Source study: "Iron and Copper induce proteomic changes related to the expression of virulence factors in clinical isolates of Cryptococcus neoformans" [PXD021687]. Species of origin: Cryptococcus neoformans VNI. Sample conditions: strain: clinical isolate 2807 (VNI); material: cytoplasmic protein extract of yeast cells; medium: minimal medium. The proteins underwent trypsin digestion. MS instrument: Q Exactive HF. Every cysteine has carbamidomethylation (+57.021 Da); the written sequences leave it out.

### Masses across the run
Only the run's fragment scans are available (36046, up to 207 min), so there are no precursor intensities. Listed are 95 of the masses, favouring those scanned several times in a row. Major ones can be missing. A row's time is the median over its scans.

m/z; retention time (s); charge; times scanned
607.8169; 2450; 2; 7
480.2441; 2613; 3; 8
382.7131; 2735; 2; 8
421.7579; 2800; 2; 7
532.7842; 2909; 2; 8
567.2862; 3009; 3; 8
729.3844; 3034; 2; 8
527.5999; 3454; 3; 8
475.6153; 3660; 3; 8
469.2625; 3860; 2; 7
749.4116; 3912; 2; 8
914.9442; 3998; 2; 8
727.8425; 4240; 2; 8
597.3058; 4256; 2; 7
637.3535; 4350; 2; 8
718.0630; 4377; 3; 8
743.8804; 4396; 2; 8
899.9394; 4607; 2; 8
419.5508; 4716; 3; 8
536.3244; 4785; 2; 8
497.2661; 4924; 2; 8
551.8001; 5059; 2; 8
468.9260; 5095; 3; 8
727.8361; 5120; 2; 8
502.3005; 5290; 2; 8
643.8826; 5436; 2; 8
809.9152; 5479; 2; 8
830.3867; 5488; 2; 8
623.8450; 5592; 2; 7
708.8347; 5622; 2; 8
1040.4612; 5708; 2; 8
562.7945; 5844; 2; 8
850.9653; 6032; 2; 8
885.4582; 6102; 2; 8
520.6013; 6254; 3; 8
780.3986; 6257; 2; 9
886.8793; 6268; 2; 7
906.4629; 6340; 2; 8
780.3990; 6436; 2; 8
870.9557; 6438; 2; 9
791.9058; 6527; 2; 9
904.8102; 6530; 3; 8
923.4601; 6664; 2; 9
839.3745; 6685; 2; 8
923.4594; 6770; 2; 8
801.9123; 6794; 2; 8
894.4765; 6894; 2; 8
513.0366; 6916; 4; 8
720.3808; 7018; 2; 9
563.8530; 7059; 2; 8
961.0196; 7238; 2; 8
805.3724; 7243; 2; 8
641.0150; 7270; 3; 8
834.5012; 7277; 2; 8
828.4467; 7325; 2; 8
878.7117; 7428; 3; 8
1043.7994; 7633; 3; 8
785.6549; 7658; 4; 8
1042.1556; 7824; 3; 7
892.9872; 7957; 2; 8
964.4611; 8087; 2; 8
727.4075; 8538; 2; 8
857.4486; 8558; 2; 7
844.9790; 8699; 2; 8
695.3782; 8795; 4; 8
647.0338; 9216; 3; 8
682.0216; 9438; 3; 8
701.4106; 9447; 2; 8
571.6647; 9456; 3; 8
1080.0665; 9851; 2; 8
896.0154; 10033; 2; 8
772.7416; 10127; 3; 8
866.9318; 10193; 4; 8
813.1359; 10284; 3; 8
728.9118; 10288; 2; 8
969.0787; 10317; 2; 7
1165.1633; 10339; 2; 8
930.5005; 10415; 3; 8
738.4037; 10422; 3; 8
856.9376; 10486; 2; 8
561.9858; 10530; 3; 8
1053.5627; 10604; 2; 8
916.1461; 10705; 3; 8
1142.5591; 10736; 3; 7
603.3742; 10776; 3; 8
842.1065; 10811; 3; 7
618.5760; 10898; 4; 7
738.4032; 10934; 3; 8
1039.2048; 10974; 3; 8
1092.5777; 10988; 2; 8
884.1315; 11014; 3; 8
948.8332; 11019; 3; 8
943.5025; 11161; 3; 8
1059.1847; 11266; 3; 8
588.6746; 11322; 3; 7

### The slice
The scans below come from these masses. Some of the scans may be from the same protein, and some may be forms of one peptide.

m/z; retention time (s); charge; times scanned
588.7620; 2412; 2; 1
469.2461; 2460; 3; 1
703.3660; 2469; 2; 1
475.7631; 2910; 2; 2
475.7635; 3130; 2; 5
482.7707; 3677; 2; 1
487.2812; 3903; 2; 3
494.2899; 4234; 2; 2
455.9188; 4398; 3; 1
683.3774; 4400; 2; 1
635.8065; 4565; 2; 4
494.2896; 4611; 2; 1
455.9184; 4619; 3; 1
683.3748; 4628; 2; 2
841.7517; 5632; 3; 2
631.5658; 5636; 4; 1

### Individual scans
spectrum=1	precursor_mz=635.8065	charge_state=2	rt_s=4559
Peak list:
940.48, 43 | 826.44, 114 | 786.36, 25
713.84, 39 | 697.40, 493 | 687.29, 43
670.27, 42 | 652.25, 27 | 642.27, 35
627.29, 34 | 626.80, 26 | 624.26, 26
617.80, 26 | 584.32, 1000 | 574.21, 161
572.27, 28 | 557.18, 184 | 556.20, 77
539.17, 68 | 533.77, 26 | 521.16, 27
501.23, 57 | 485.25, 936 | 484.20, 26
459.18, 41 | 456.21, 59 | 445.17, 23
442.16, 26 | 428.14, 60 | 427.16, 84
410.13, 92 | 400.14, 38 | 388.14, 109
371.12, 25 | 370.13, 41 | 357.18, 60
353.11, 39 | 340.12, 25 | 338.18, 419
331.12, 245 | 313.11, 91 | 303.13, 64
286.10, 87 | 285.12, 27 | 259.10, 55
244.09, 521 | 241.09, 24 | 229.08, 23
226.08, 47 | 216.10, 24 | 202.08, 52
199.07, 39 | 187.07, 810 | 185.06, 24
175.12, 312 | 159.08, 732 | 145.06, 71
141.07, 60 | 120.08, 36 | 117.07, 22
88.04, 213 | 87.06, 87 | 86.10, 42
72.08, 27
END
Identified fragments: 72.08 imm(V), 86.10 imm(L/I), 87.06 imm(N), 88.04 a(1), 117.07 internal GS-CO, 120.08 imm(F), 145.06 internal GS, 159.08 a(2), 175.12 y(1), 187.07 b(2), 202.08 internal SN, 216.10 a(3), 226.08 b(3)-H2O, 241.09 internal GSN-H2O, 244.09 b(3), 259.10 internal GSN, 303.13 a(4), 313.11 b(4)-H2O, 331.12 b(4), 338.18 y(2), 357.18 internal NEI, 388.14 internal GSNE, 427.16 b(5)-H2O, 428.14 b(5)-NH3, 445.17 b(5), 485.25 y(3), 533.77 y(9)-H2O^2, 556.20 b(6)-H2O, 557.18 b(6)-NH3, 574.21 b(6), 584.32 y(4), 626.80 precursor-H2O^2, 627.29 precursor-NH3^2, 670.27 b(7)-NH3, 687.29 b(7), 697.40 y(5), 786.36 b(8), 826.44 y(6), 940.48 y(7)
Ranked matches:
#1 DAGSNEIVFYR [99%]

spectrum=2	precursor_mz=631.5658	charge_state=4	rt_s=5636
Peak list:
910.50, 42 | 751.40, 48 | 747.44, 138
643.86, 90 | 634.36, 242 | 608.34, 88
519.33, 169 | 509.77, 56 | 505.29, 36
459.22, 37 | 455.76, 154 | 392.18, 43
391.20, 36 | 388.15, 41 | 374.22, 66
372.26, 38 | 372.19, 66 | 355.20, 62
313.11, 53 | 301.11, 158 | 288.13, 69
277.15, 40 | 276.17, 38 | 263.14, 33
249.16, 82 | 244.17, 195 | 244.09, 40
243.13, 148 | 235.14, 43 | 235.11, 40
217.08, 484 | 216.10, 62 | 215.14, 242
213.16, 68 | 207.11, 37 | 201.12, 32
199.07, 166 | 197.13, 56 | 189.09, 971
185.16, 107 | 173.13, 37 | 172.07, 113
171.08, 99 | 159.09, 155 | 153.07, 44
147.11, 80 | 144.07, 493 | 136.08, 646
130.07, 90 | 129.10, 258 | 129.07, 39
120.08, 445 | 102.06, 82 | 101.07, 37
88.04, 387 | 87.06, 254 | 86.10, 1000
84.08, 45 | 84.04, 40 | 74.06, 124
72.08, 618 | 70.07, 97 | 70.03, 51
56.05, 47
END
Identified fragments: 70.07 imm(P), 72.08 imm(V), 74.06 y(1)^2, 84.04 imm(E-H2O), 84.08 imm(K-NH3), 86.10 imm(L/I), 87.06 imm(N), 88.04 a(1), 102.06 imm(E), 120.08 imm(F), 129.10 y(1)-H2O, 136.08 imm(Y), 147.11 y(1), 159.09 imm(W), 172.07 internal NG, 185.16 internal LV-CO, 189.09 a(2), 199.07 b(2)-H2O, 213.16 internal LV, 215.14 internal EL-CO, 216.10 internal TN, 217.08 b(2), 235.14 internal VY-CO, 243.13 internal EL, 244.09 internal NE, 244.17 y(2), 249.16 internal YL-CO, 263.14 internal VY, 276.17 internal FK, 277.15 internal YL, 288.13 internal WT, 301.11 internal NGE, 313.11 b(3)-H2O, 355.20 internal PEK, 372.26 y(3), 374.22 y(6)^2, 388.15 b(4), 391.20 internal DFK, 392.18 internal YLD, 455.76 y(7)^2, 505.29 y(8)^2, 519.33 y(4), 634.36 y(5), 747.44 y(6), 910.50 y(7)
Ranked matches:
#1 DTNGEWTPEKNELVYLDFKPK [99%]

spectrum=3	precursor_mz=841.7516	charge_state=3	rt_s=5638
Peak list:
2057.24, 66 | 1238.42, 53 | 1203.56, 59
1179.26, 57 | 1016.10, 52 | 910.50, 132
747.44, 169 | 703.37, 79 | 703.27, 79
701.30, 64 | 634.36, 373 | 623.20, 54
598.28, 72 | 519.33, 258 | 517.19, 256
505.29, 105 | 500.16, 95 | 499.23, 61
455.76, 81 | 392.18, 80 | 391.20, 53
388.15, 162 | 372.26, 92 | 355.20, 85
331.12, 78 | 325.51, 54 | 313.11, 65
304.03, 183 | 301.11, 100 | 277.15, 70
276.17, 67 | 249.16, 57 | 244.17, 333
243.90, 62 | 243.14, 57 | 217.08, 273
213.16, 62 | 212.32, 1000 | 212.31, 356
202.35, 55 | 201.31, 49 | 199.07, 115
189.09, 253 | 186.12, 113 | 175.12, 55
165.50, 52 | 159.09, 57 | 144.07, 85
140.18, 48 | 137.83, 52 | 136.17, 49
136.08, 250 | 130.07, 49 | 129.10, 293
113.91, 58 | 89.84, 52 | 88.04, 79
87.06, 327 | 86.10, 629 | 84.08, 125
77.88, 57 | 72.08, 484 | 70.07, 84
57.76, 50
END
The same neutral mass as scan 2, in a different charge state and at about the same time. The peaks in common include scan 2's y(2), y(3), y(4), y(5), y(6), y(7), y(7)^2 and y(8)^2.
Identified fragments: 70.07 imm(P), 72.08 imm(V), 84.08 imm(K-NH3), 86.10 imm(L/I), 87.06 imm(N), 88.04 a(1), 129.10 y(1)-H2O, 136.08 imm(Y), 159.09 imm(W), 189.09 a(2), 199.07 b(2)-H2O, 213.16 internal LV, 217.08 b(2), 243.14 internal EL, 244.17 y(2), 249.16 internal YL-CO, 276.17 internal FK, 277.15 internal YL, 301.11 internal NGE, 313.11 b(3)-H2O, 331.12 b(3), 355.20 internal PEK, 372.26 y(3), 388.15 b(4), 391.20 internal DFK, 392.18 internal YLD, 455.76 y(7)^2, 500.16 b(5)-NH3, 505.29 y(8)^2, 517.19 b(5), 519.33 y(4), 598.28 internal PEKNE, 634.36 y(5), 701.30 b(12)^2, 703.27 b(6), 747.44 y(6), 910.50 y(7)
Ranked matches:
#1 DTNGEWTPEKNELVYLDFKPK [99%]

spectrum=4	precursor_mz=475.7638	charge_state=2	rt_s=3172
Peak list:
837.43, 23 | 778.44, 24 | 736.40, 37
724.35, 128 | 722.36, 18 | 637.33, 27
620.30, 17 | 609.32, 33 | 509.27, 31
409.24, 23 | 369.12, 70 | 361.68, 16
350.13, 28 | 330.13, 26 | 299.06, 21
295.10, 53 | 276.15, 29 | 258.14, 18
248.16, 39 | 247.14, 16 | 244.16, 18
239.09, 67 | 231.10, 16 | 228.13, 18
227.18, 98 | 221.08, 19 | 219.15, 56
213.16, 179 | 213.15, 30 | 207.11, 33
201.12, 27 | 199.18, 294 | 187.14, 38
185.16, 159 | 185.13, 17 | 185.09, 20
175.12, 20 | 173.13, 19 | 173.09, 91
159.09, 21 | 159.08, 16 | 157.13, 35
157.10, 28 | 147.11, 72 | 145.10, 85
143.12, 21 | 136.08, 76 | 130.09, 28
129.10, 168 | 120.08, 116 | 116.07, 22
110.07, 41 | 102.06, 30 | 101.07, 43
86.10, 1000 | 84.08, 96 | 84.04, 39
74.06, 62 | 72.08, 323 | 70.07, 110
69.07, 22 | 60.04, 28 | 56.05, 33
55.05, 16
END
Identified fragments: 72.08 imm(V), 84.04 imm(E-H2O), 84.08 imm(K-NH3), 86.10 imm(L/I), 102.06 imm(E), 129.10 y(1)-H2O, 130.09 y(1)-NH3, 136.08 imm(Y), 147.11 y(1), 199.18 a(2), 227.18 b(2), 258.14 y(2)-H2O, 276.15 y(2), 350.13 internal DYA, 609.32 y(5), 724.35 y(6), 837.43 y(7)
Ranked matches:
#1 ILDYAVEK [99%]

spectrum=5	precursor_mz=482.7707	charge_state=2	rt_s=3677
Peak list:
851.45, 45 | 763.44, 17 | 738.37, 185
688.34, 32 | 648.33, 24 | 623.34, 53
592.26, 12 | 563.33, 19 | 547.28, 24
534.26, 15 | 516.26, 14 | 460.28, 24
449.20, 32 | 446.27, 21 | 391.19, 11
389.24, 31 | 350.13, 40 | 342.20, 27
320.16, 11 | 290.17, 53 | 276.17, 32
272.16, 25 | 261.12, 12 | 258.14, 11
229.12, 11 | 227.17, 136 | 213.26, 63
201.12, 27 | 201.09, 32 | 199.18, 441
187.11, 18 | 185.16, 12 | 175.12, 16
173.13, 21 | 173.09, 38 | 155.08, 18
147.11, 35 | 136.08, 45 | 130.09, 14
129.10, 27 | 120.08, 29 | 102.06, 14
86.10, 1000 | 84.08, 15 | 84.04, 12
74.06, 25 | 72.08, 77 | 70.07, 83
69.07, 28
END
Relative to scan 4, this peptide measures about 14.01 Da heavier. The peaks in common include that scan's b(2) and y(1). Moved by the same mass: scan 4's y(2) to 290.17, y(5) to 623.34, y(6) to 738.37, y(7) to 851.45.
Identified fragments: 72.08 imm(V), 84.08 imm(K-NH3), 86.10 imm(L/I), 129.10 y(1)-H2O, 130.09 y(1)-NH3, 136.08 imm(Y), 147.11 y(1), 199.18 a(2), 201.12 internal LD-CO, 227.17 b(2), 229.12 internal LD, 272.16 y(2)-H2O, 290.17 y(2), 342.20 b(3), 350.13 internal DYA, 389.24 y(3), 449.20 internal DYAV, 460.28 y(4), 623.34 y(5), 738.37 y(6), 851.45 y(7)
Ranked matches:
#1 ILDYAVE(+14.02)K [90%]

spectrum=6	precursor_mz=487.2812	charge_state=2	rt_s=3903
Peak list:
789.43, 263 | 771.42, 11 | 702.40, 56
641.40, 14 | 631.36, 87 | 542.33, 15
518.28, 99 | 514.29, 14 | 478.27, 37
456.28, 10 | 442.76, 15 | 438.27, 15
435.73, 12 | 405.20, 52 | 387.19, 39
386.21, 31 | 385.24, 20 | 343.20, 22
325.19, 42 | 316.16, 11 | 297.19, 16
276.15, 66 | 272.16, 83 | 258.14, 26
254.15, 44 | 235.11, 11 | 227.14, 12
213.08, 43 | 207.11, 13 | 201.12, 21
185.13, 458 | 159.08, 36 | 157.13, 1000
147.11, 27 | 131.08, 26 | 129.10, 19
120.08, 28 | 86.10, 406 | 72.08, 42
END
Identified fragments: 86.10 imm(L/I), 129.10 y(1)-H2O, 131.08 internal SA-CO, 147.11 y(1), 157.13 a(2), 159.08 internal SA, 185.13 b(2), 201.12 internal LS, 254.15 b(3)-H2O, 258.14 y(2)-H2O, 272.16 b(3), 276.15 y(2), 325.19 b(4)-H2O, 343.20 b(4), 385.24 internal LSAL, 386.21 y(7)-H2O^2, 387.19 y(3)-H2O, 405.20 y(3), 438.27 b(5)-H2O, 442.76 y(8)-H2O^2, 456.28 b(5), 478.27 precursor-H2O^2, 518.28 y(4), 631.36 y(5), 702.40 y(6), 771.42 y(7)-H2O, 789.43 y(7)
Ranked matches:
#1 ALSALLEEK [99%]

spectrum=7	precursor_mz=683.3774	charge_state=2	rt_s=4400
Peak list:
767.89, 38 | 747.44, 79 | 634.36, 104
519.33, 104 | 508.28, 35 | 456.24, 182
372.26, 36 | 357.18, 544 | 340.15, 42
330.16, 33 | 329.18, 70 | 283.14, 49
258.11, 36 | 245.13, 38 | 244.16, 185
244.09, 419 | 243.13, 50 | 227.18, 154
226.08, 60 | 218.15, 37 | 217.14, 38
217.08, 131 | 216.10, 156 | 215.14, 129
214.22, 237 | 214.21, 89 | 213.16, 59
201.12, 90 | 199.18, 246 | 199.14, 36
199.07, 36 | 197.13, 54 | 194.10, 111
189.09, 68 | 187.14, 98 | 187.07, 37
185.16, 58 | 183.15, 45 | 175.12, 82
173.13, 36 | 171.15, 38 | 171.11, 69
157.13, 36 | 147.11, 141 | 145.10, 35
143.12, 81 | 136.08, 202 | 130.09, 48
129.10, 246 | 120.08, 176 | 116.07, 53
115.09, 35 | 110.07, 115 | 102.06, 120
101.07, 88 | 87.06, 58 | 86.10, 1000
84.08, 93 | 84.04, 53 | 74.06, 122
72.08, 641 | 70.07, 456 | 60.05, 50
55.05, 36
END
Against scan 3, the neutral mass is about 1157.49 Da lighter. The peaks in common include scan 3's y(2), y(3), y(4), y(5) and y(6).
Identified fragments: 70.07 imm(P), 72.08 imm(V), 84.04 imm(E-H2O), 84.08 imm(K-NH3), 86.10 imm(L/I), 87.06 a(1), 102.06 imm(E), 120.08 imm(F), 129.10 y(1)-H2O, 130.09 y(1)-NH3, 136.08 imm(Y), 147.11 y(1), 185.16 internal LV-CO, 213.16 internal LV, 215.14 internal EL-CO, 216.10 a(2), 226.08 b(2)-H2O, 243.13 internal EL, 244.09 b(2), 244.16 y(2), 329.18 a(3), 340.15 b(3)-NH3, 357.18 b(3), 372.26 y(3), 456.24 b(4), 519.33 y(4), 634.36 y(5), 747.44 y(6)
Ranked matches:
#1 NELVYLDFKPK [99%]

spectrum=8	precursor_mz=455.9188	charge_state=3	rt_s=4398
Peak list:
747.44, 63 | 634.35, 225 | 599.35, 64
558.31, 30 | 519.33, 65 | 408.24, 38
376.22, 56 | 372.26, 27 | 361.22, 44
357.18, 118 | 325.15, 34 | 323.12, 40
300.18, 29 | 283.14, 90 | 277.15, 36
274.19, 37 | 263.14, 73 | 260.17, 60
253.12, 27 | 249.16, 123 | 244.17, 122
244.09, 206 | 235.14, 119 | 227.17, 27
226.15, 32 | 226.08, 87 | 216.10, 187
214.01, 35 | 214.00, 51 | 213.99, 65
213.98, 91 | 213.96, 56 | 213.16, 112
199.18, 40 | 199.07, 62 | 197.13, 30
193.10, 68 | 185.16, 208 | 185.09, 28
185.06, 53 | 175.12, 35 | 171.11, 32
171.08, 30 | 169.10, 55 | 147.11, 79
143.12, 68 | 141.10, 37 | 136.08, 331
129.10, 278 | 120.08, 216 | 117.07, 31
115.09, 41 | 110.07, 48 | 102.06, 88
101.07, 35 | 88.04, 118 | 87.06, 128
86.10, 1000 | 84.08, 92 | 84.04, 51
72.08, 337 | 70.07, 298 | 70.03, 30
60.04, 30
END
Same neutral mass as scan 7, at another charge and at about the same time. The peaks in common include that scan's b(2), b(3), y(1), y(2), y(3), y(4), y(5) and y(6).
Identified fragments: 70.07 imm(P), 72.08 imm(V), 84.04 imm(E-H2O), 84.08 imm(K-NH3), 86.10 imm(L/I), 87.06 a(1), 88.04 imm(D), 102.06 imm(E), 120.08 imm(F), 129.10 y(1)-H2O, 136.08 imm(Y), 147.11 y(1), 185.16 internal LV-CO, 213.16 internal LV, 216.10 a(2), 226.08 b(2)-H2O, 226.15 y(2)-H2O, 235.14 internal VY-CO, 244.09 b(2), 244.17 y(2), 249.16 internal YL-CO, 260.17 y(4)^2, 263.14 internal VY, 277.15 internal YL, 357.18 b(3), 372.26 y(3), 376.22 internal LVY, 519.33 y(4), 634.35 y(5), 747.44 y(6)
Ranked matches:
#1 NELVYLDFKPK [99%]

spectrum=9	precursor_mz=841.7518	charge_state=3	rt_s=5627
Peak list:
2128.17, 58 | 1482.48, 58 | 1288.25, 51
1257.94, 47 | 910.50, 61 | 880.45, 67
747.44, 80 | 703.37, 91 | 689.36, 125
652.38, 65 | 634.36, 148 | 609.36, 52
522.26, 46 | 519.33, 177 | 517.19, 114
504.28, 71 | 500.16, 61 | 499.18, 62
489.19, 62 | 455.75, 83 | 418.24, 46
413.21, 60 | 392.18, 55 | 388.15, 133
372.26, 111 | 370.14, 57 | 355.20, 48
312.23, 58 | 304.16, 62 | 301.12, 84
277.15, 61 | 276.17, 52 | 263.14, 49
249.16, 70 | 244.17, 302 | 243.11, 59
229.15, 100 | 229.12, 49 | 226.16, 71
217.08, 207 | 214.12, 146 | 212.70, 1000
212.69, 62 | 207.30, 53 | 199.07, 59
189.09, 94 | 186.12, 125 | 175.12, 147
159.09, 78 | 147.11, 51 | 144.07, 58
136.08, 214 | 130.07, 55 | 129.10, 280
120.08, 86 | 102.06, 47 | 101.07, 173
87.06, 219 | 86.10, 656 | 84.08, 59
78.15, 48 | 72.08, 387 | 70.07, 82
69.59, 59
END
Same neutral mass as scan 2, at another charge and at about the same time. The peaks in common include that scan's y(1), y(2), y(3), y(4), y(5), y(6), y(7) and y(7)^2.
Identified fragments: 70.07 imm(P), 72.08 imm(V), 84.08 imm(K-NH3), 86.10 imm(L/I), 87.06 imm(N), 102.06 imm(E), 120.08 imm(F), 129.10 y(1)-H2O, 136.08 imm(Y), 147.11 y(1), 159.09 imm(W), 189.09 a(2), 199.07 b(2)-H2O, 217.08 b(2), 226.16 y(2)-H2O, 229.12 internal LD, 244.17 y(2), 249.16 internal YL-CO, 263.14 internal VY, 276.17 internal FK, 277.15 internal YL, 301.12 internal NGE, 355.20 internal PEK, 370.14 b(4)-H2O, 372.26 y(3), 388.15 b(4), 392.18 internal YLD, 455.75 y(7)^2, 489.19 a(5), 499.18 b(5)-H2O, 500.16 b(5)-NH3, 504.28 internal LDFK, 517.19 b(5), 519.33 y(4), 634.36 y(5), 747.44 y(6), 910.50 y(7)
Ranked matches:
#1 DTNGEWTPEKNELVYLDFKPK [99%]

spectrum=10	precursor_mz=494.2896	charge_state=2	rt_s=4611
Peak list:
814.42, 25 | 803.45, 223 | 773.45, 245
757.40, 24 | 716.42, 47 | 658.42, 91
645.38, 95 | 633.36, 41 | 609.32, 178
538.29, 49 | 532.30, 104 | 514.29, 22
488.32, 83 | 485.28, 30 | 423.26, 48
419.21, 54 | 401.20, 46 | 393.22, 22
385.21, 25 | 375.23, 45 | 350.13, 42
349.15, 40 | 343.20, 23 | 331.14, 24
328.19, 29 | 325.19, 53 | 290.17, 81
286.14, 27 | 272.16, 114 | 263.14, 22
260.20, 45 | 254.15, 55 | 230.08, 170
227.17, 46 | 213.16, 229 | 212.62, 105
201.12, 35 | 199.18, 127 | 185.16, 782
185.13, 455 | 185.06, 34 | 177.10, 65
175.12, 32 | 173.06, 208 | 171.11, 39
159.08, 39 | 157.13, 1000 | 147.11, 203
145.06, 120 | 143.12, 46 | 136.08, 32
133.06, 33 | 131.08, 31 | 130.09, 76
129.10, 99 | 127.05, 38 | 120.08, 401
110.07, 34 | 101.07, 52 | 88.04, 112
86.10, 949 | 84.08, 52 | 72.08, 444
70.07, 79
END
Compared with scan 6, the neutral mass is about 14.02 Da heavier. Shared peaks include that scan's b(2), b(3), b(4) and y(1). Shifted by that mass: that scan's y(2) to 290.17, y(3) to 419.21, y(4) to 532.30, y(5) to 645.38, y(6) to 716.42.
Identified fragments: 84.08 imm(K-NH3), 86.10 imm(L/I), 129.10 y(1)-H2O, 130.09 y(1)-NH3, 131.08 internal SA-CO, 147.11 y(1), 157.13 a(2), 159.08 internal SA, 185.13 b(2), 199.18 internal LL-CO, 201.12 internal LS, 227.17 internal LL, 254.15 b(3)-H2O, 272.16 b(3), 290.17 y(2), 325.19 b(4)-H2O, 343.20 b(4), 393.22 y(7)-H2O^2, 401.20 y(3)-H2O, 419.21 y(3), 485.28 precursor-H2O^2, 514.29 y(4)-H2O, 532.30 y(4), 645.38 y(5), 716.42 y(6), 803.45 y(7)
Ranked matches:
#1 ALSALLEE(+14.02)K [85%]

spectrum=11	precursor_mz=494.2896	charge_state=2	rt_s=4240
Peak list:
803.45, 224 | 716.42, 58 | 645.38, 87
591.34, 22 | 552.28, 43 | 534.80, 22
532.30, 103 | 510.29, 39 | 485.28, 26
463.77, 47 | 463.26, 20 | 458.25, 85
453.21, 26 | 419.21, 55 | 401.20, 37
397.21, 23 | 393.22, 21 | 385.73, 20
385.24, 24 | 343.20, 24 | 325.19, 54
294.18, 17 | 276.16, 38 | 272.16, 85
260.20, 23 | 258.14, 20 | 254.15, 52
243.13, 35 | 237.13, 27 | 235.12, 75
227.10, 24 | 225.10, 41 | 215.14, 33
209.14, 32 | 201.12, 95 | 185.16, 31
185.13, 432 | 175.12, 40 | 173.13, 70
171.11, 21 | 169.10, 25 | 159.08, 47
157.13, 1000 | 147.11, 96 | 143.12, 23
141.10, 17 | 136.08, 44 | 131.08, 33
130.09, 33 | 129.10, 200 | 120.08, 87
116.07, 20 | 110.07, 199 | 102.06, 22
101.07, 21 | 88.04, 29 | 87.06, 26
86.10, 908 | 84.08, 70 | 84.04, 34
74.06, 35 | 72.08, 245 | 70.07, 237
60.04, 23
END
Same precursor as scan 10, but 6 min earlier. A modification may sit on another residue here, which would move the fragments between the two sites. The peaks in common include scan 10's b(3), b(4), y(1), y(3), y(4), y(5), y(6) and y(7).
Identified fragments: 60.04 imm(S), 84.04 imm(E-H2O), 84.08 imm(K-NH3), 86.10 imm(L/I), 102.06 imm(E), 129.10 y(1)-H2O, 130.09 y(1)-NH3, 131.08 internal SA-CO, 147.11 y(1), 157.13 a(2), 159.08 internal SA, 173.13 internal LS-CO, 185.13 b(2), 201.12 internal LS, 254.15 b(3)-H2O, 258.14 y(2)-H2O, 272.16 b(3), 276.16 y(2), 325.19 b(4)-H2O, 343.20 b(4), 385.24 internal LSAL, 393.22 y(7)-H2O^2, 401.20 y(3)-H2O, 419.21 y(3), 485.28 precursor-H2O^2, 532.30 y(4), 645.38 y(5), 716.42 y(6), 803.45 y(7)
Ranked matches:
#1 ALSALLE(+14.02)EK [90%]

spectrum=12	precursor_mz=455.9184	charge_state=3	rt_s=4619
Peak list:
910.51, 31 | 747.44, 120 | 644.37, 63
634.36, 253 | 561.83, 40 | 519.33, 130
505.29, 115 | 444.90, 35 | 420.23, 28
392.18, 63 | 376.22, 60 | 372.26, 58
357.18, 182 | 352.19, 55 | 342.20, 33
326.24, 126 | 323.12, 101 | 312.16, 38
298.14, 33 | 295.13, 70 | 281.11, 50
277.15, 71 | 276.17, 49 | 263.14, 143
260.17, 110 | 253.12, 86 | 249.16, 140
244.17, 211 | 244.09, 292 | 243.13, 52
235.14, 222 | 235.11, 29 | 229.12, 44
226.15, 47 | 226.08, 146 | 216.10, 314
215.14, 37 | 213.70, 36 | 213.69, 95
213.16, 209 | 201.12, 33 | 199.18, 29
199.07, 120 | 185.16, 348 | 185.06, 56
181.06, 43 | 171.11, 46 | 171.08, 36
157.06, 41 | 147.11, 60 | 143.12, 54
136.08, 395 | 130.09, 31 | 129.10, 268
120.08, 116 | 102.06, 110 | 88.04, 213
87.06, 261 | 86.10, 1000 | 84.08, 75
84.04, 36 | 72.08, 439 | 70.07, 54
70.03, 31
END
Same precursor as scan 8, but 4 min later. Recurring here: scan 8's b(3), y(1), y(2), y(3), y(4), y(4)^2, y(5) and y(6).
Identified fragments: 70.07 imm(P), 72.08 imm(V), 84.04 imm(E-H2O), 84.08 imm(K-NH3), 86.10 imm(L/I), 87.06 a(1), 88.04 imm(D), 102.06 imm(E), 120.08 imm(F), 129.10 y(1)-H2O, 130.09 y(1)-NH3, 136.08 imm(Y), 147.11 y(1), 185.16 internal LV-CO, 201.12 internal LD-CO, 213.16 internal LV, 215.14 internal EL-CO, 216.10 a(2), 226.08 b(2)-H2O, 226.15 y(2)-H2O, 229.12 internal LD, 235.14 internal VY-CO, 243.13 internal EL, 244.09 b(2), 244.17 y(2), 249.16 internal YL-CO, 260.17 y(4)^2, 263.14 internal VY, 276.17 internal FK, 277.15 internal YL, 342.20 internal ELV, 357.18 b(3), 372.26 y(3), 376.22 internal LVY, 392.18 internal YLD, 505.29 y(8)^2, 519.33 y(4), 561.83 y(9)^2, 634.36 y(5), 747.44 y(6), 910.51 y(7)
Ranked matches:
#1 NELVYLDFKPK [99%]

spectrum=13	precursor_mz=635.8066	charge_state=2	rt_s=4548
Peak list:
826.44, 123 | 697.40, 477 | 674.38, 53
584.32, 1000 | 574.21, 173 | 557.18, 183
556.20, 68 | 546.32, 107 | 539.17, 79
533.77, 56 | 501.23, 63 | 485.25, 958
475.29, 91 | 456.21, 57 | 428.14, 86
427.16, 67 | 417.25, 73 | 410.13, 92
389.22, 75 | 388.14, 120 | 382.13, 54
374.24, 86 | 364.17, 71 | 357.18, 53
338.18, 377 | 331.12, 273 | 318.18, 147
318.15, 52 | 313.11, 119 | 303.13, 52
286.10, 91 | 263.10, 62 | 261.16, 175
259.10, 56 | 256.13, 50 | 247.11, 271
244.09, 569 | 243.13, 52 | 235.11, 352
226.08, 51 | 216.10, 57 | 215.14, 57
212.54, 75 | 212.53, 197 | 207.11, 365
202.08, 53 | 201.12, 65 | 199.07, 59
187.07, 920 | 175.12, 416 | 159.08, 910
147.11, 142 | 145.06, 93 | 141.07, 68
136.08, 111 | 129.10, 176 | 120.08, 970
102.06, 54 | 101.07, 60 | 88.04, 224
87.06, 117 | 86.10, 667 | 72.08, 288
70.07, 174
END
Same precursor as scan 1 and at about the same time. The peaks in common include that scan's b(4), b(6), y(1), y(2), y(3), y(4), y(5) and y(6).
Identified fragments: 72.08 imm(V), 86.10 imm(L/I), 87.06 imm(N), 88.04 a(1), 102.06 imm(E), 120.08 imm(F), 136.08 imm(Y), 145.06 internal GS, 159.08 a(2), 175.12 y(1), 187.07 b(2), 202.08 internal SN, 215.14 internal EI-CO, 216.10 a(3), 226.08 b(3)-H2O, 243.13 internal EI, 244.09 b(3), 259.10 internal GSN, 303.13 a(4), 313.11 b(4)-H2O, 331.12 b(4), 338.18 y(2), 357.18 internal NEI, 388.14 internal GSNE, 427.16 b(5)-H2O, 428.14 b(5)-NH3, 485.25 y(3), 533.77 y(9)-H2O^2, 556.20 b(6)-H2O, 557.18 b(6)-NH3, 574.21 b(6), 584.32 y(4), 697.40 y(5), 826.44 y(6)
Ranked matches:
#1 DAGSNEIVFYR [99%]
Likely also present: FSFDTQATINK (2+, m/z 636.32): 147.11 y(1), 235.11 b(2), 261.16 y(2), 374.24 y(3), 475.29 y(4), 546.32 y(5), 674.38 y(6)

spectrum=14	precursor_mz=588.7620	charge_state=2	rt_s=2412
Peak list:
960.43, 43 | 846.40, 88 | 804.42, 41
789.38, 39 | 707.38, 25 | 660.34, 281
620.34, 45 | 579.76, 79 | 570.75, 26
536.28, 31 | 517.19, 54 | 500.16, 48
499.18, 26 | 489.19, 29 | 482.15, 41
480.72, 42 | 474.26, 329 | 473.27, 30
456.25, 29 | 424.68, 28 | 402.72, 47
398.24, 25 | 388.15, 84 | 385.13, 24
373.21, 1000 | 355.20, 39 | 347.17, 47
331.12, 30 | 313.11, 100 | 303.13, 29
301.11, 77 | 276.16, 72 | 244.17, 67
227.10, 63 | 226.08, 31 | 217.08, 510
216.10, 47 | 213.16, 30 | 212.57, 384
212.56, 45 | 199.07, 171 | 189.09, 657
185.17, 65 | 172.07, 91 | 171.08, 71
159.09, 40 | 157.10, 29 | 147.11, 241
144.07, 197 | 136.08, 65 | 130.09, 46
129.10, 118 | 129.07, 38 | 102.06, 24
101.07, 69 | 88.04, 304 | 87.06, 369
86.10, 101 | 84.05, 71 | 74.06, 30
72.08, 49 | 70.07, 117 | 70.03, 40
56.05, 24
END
Compared with scan 3, this peptide measures about 1346.72 Da lighter. Recurring here: that scan's b(2), b(3), b(4) and b(5).
Identified fragments: 70.07 imm(P), 74.06 imm(T), 84.05 imm(E-H2O), 87.06 imm(N), 88.04 a(1), 102.06 imm(E), 129.10 y(1)-H2O, 130.09 y(1)-NH3, 147.11 y(1), 159.09 imm(W), 172.07 internal NG, 189.09 a(2), 199.07 b(2)-H2O, 216.10 internal TN, 217.08 b(2), 227.10 internal PE, 276.16 y(2), 301.11 internal NGE, 303.13 a(3), 313.11 b(3)-H2O, 331.12 b(3), 355.20 y(3)-H2O, 373.21 y(3), 388.15 b(4), 456.25 y(4)-H2O, 474.26 y(4), 480.72 y(8)^2, 489.19 a(5), 499.18 b(5)-H2O, 500.16 b(5)-NH3, 517.19 b(5), 579.76 precursor-H2O^2, 660.34 y(5), 789.38 y(6), 846.40 y(7), 960.43 y(8)
Ranked matches:
#1 DTNGEWTPEK [99%]

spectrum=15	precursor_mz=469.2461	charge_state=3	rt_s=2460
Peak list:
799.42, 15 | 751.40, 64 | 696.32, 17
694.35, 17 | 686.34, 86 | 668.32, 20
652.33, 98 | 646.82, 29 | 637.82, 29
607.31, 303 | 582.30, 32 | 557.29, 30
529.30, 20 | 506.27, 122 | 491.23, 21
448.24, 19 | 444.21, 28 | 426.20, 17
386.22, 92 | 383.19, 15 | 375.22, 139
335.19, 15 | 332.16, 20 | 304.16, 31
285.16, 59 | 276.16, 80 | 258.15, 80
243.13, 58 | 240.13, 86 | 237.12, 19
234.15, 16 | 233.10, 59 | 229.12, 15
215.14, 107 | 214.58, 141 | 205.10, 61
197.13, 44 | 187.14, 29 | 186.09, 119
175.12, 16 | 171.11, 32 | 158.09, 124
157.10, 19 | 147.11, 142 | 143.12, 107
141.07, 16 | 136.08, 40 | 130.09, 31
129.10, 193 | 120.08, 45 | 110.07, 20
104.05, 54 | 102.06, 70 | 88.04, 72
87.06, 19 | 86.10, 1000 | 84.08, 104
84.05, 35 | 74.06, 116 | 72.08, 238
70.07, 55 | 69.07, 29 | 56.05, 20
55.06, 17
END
Identified fragments: 72.08 imm(V), 74.06 y(1)^2, 84.05 imm(E-H2O), 84.08 imm(K-NH3), 86.10 imm(L/I), 102.06 imm(E), 104.05 imm(M), 129.10 y(1)-H2O, 130.09 y(1)-NH3, 143.12 internal GI-CO, 147.11 y(1), 171.11 internal GI, 205.10 internal TM-CO, 215.14 a(2), 229.12 internal VE, 233.10 internal TM, 243.13 b(2), 258.15 y(2)-H2O, 276.16 y(2), 304.16 y(5)^2, 332.16 internal TMV, 375.22 y(3), 444.21 internal KEEG, 506.27 y(4), 582.30 y(10)^2, 607.31 y(5), 637.82 y(11)-H2O^2, 646.82 y(11)^2, 668.32 b(6)-H2O, 686.34 b(6), 799.42 b(7)
Ranked matches:
#1 LEKEEGITMVEK [99%]

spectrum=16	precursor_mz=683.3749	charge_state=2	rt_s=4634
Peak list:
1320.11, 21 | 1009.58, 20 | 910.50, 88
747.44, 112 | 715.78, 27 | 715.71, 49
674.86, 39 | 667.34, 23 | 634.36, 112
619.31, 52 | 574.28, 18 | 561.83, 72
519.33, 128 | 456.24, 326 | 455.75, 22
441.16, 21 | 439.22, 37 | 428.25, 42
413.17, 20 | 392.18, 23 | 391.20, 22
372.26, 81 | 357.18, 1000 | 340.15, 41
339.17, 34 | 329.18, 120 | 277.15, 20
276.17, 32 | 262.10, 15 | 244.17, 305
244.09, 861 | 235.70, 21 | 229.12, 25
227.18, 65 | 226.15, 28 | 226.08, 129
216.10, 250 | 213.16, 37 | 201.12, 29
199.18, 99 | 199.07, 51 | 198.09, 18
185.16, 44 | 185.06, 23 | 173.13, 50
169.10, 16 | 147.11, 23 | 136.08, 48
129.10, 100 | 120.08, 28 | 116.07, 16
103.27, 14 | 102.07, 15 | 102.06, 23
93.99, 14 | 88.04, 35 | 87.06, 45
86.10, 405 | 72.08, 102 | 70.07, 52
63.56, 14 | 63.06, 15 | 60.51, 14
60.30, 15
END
The same neutral mass as scan 8, in a different charge state, but 4 min later. Shared peaks include scan 8's b(2), b(3), y(1), y(2), y(3), y(4), y(5) and y(6).
Identified fragments: 70.07 imm(P), 72.08 imm(V), 86.10 imm(L/I), 87.06 a(1), 88.04 imm(D), 102.06 imm(E), 120.08 imm(F), 129.10 y(1)-H2O, 136.08 imm(Y), 147.11 y(1), 185.16 internal LV-CO, 201.12 internal LD-CO, 213.16 internal LV, 216.10 a(2), 226.08 b(2)-H2O, 226.15 y(2)-H2O, 229.12 internal LD, 244.09 b(2), 244.17 y(2), 276.17 internal FK, 277.15 internal YL, 329.18 a(3), 339.17 b(3)-H2O, 340.15 b(3)-NH3, 357.18 b(3), 372.26 y(3), 391.20 internal DFK, 392.18 internal YLD, 428.25 a(4), 439.22 b(4)-NH3, 455.75 y(7)^2, 456.24 b(4), 519.33 y(4), 561.83 y(9)^2, 619.31 b(5), 634.36 y(5), 674.86 precursor-NH3^2, 747.44 y(6), 910.50 y(7), 1009.58 y(8)
Ranked matches:
#1 NELVYLDFKPK [99%]

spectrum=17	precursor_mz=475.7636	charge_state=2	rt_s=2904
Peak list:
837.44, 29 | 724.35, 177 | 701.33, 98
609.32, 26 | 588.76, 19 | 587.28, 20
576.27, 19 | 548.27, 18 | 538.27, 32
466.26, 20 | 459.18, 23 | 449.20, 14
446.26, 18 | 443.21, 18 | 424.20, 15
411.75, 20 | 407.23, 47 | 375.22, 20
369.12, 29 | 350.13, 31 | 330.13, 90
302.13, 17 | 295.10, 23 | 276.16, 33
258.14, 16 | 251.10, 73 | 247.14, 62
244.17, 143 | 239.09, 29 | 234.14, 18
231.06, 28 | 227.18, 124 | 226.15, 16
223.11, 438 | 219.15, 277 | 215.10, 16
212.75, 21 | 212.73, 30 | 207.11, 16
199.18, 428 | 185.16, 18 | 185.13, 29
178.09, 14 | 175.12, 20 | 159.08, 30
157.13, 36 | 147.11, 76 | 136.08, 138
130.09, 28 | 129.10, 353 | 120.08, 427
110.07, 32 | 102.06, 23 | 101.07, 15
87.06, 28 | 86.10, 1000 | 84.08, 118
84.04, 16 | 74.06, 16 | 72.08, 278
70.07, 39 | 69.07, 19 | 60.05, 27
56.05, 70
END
The same precursor as scan 4, but 4 min earlier. The peaks in common include that scan's b(2), y(1), y(2), y(5), y(6) and y(7).
Identified fragments: 72.08 imm(V), 84.04 imm(E-H2O), 84.08 imm(K-NH3), 86.10 imm(L/I), 102.06 imm(E), 129.10 y(1)-H2O, 130.09 y(1)-NH3, 136.08 imm(Y), 147.11 y(1), 199.18 a(2), 227.18 b(2), 258.14 y(2)-H2O, 276.16 y(2), 350.13 internal DYA, 375.22 y(3), 446.26 y(4), 449.20 internal DYAV, 609.32 y(5), 724.35 y(6), 837.44 y(7)
Ranked matches:
#1 ILDYAVEK [99%]

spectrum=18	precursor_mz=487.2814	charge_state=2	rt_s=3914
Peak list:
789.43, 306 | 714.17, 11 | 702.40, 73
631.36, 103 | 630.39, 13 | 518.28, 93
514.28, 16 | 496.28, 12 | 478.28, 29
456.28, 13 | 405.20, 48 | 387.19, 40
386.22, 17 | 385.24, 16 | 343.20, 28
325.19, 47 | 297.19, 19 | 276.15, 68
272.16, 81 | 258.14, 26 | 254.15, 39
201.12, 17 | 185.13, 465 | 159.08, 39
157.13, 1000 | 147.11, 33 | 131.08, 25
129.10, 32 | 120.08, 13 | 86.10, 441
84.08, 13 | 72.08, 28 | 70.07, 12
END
The same precursor as scan 6 and at about the same time. Recurring here: scan 6's b(5), y(1), y(2), y(3), y(4), y(5), y(6) and y(7).
Identified fragments: 84.08 imm(K-NH3), 86.10 imm(L/I), 129.10 y(1)-H2O, 131.08 internal SA-CO, 147.11 y(1), 157.13 a(2), 159.08 internal SA, 185.13 b(2), 201.12 internal LS, 254.15 b(3)-H2O, 258.14 y(2)-H2O, 272.16 b(3), 276.15 y(2), 325.19 b(4)-H2O, 343.20 b(4), 385.24 internal LSAL, 386.22 y(7)-H2O^2, 387.19 y(3)-H2O, 405.20 y(3), 456.28 b(5), 478.28 precursor-H2O^2, 518.28 y(4), 631.36 y(5), 702.40 y(6), 789.43 y(7)
Ranked matches:
#1 ALSALLEEK [99%]

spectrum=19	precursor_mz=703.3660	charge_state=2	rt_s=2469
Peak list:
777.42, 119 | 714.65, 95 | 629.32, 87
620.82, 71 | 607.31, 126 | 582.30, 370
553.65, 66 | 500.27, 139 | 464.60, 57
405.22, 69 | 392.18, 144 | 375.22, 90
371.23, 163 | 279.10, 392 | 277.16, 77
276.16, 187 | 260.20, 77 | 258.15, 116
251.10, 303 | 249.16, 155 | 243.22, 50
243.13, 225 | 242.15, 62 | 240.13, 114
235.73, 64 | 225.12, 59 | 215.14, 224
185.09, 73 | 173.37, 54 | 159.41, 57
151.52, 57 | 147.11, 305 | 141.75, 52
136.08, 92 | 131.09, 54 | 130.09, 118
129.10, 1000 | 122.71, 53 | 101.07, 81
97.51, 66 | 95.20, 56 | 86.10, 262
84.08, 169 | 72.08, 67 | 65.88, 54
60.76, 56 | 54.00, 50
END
The same neutral mass as scan 15, at another charge and at about the same time. The peaks in common include scan 15's b(2), y(1), y(2), y(3), y(5) and y(10)^2.
Identified fragments: 72.08 imm(V), 84.08 imm(K-NH3), 86.10 imm(L/I), 129.10 y(1)-H2O, 130.09 y(1)-NH3, 147.11 y(1), 215.14 a(2), 225.12 b(2)-H2O, 243.13 b(2), 258.15 y(2)-H2O, 276.16 y(2), 371.23 b(3), 375.22 y(3), 500.27 b(4), 582.30 y(10)^2, 607.31 y(5), 629.32 b(5), 777.42 y(7)
Ranked matches:
#1 LEKEEGITMVEK [99%]

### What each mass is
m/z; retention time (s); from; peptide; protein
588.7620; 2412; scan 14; DTNGEWTPEK; CND01770-like protein (J9VTQ3)
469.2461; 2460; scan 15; LEKEEGITMVEK; Spermidine synthase (J9VTF4)
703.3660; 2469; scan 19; LEKEEGITMVEK; Spermidine synthase (J9VTF4)
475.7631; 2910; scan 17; ILDYAVEK; CND01770-like protein (J9VTQ3)
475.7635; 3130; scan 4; ILDYAVEK; CND01770-like protein (J9VTQ3)
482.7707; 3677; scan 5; ILDYAVE(+14.02)K; CND01770-like protein (J9VTQ3)
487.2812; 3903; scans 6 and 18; ALSALLEEK; Spermidine synthase (J9VTF4)
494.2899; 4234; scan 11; ALSALLE(+14.02)EK; Spermidine synthase (J9VTF4)
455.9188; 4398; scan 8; NELVYLDFKPK; CND01770-like protein (J9VTQ3)
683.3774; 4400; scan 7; NELVYLDFKPK; CND01770-like protein (J9VTQ3)
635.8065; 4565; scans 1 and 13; DAGSNEIVFYR; CND01770-like protein (J9VTQ3)
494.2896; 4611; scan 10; ALSALLEE(+14.02)K; Spermidine synthase (J9VTF4)
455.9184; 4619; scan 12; NELVYLDFKPK; CND01770-like protein (J9VTQ3)
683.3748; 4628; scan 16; NELVYLDFKPK; CND01770-like protein (J9VTQ3)
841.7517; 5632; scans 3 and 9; DTNGEWTPEKNELVYLDFKPK; CND01770-like protein (J9VTQ3)
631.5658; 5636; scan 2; DTNGEWTPEKNELVYLDFKPK; CND01770-like protein (J9VTQ3)

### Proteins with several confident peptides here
- Scans 1, 2, 3, 4, 5, 7, 8, 9, 12, 13, 14, 16 and 17: 5 peptides of CND01770-like protein (CNAG_01047, J9VTQ3). These scans cover residues 29-36 and 77-108 of its 125 residues.
- Scans 6, 10, 11, 15, 18 and 19: 2 peptides of Spermidine synthase (CNAG_03476, J9VTF4). These scans cover residues 642-650 and 737-748 of its 750 residues.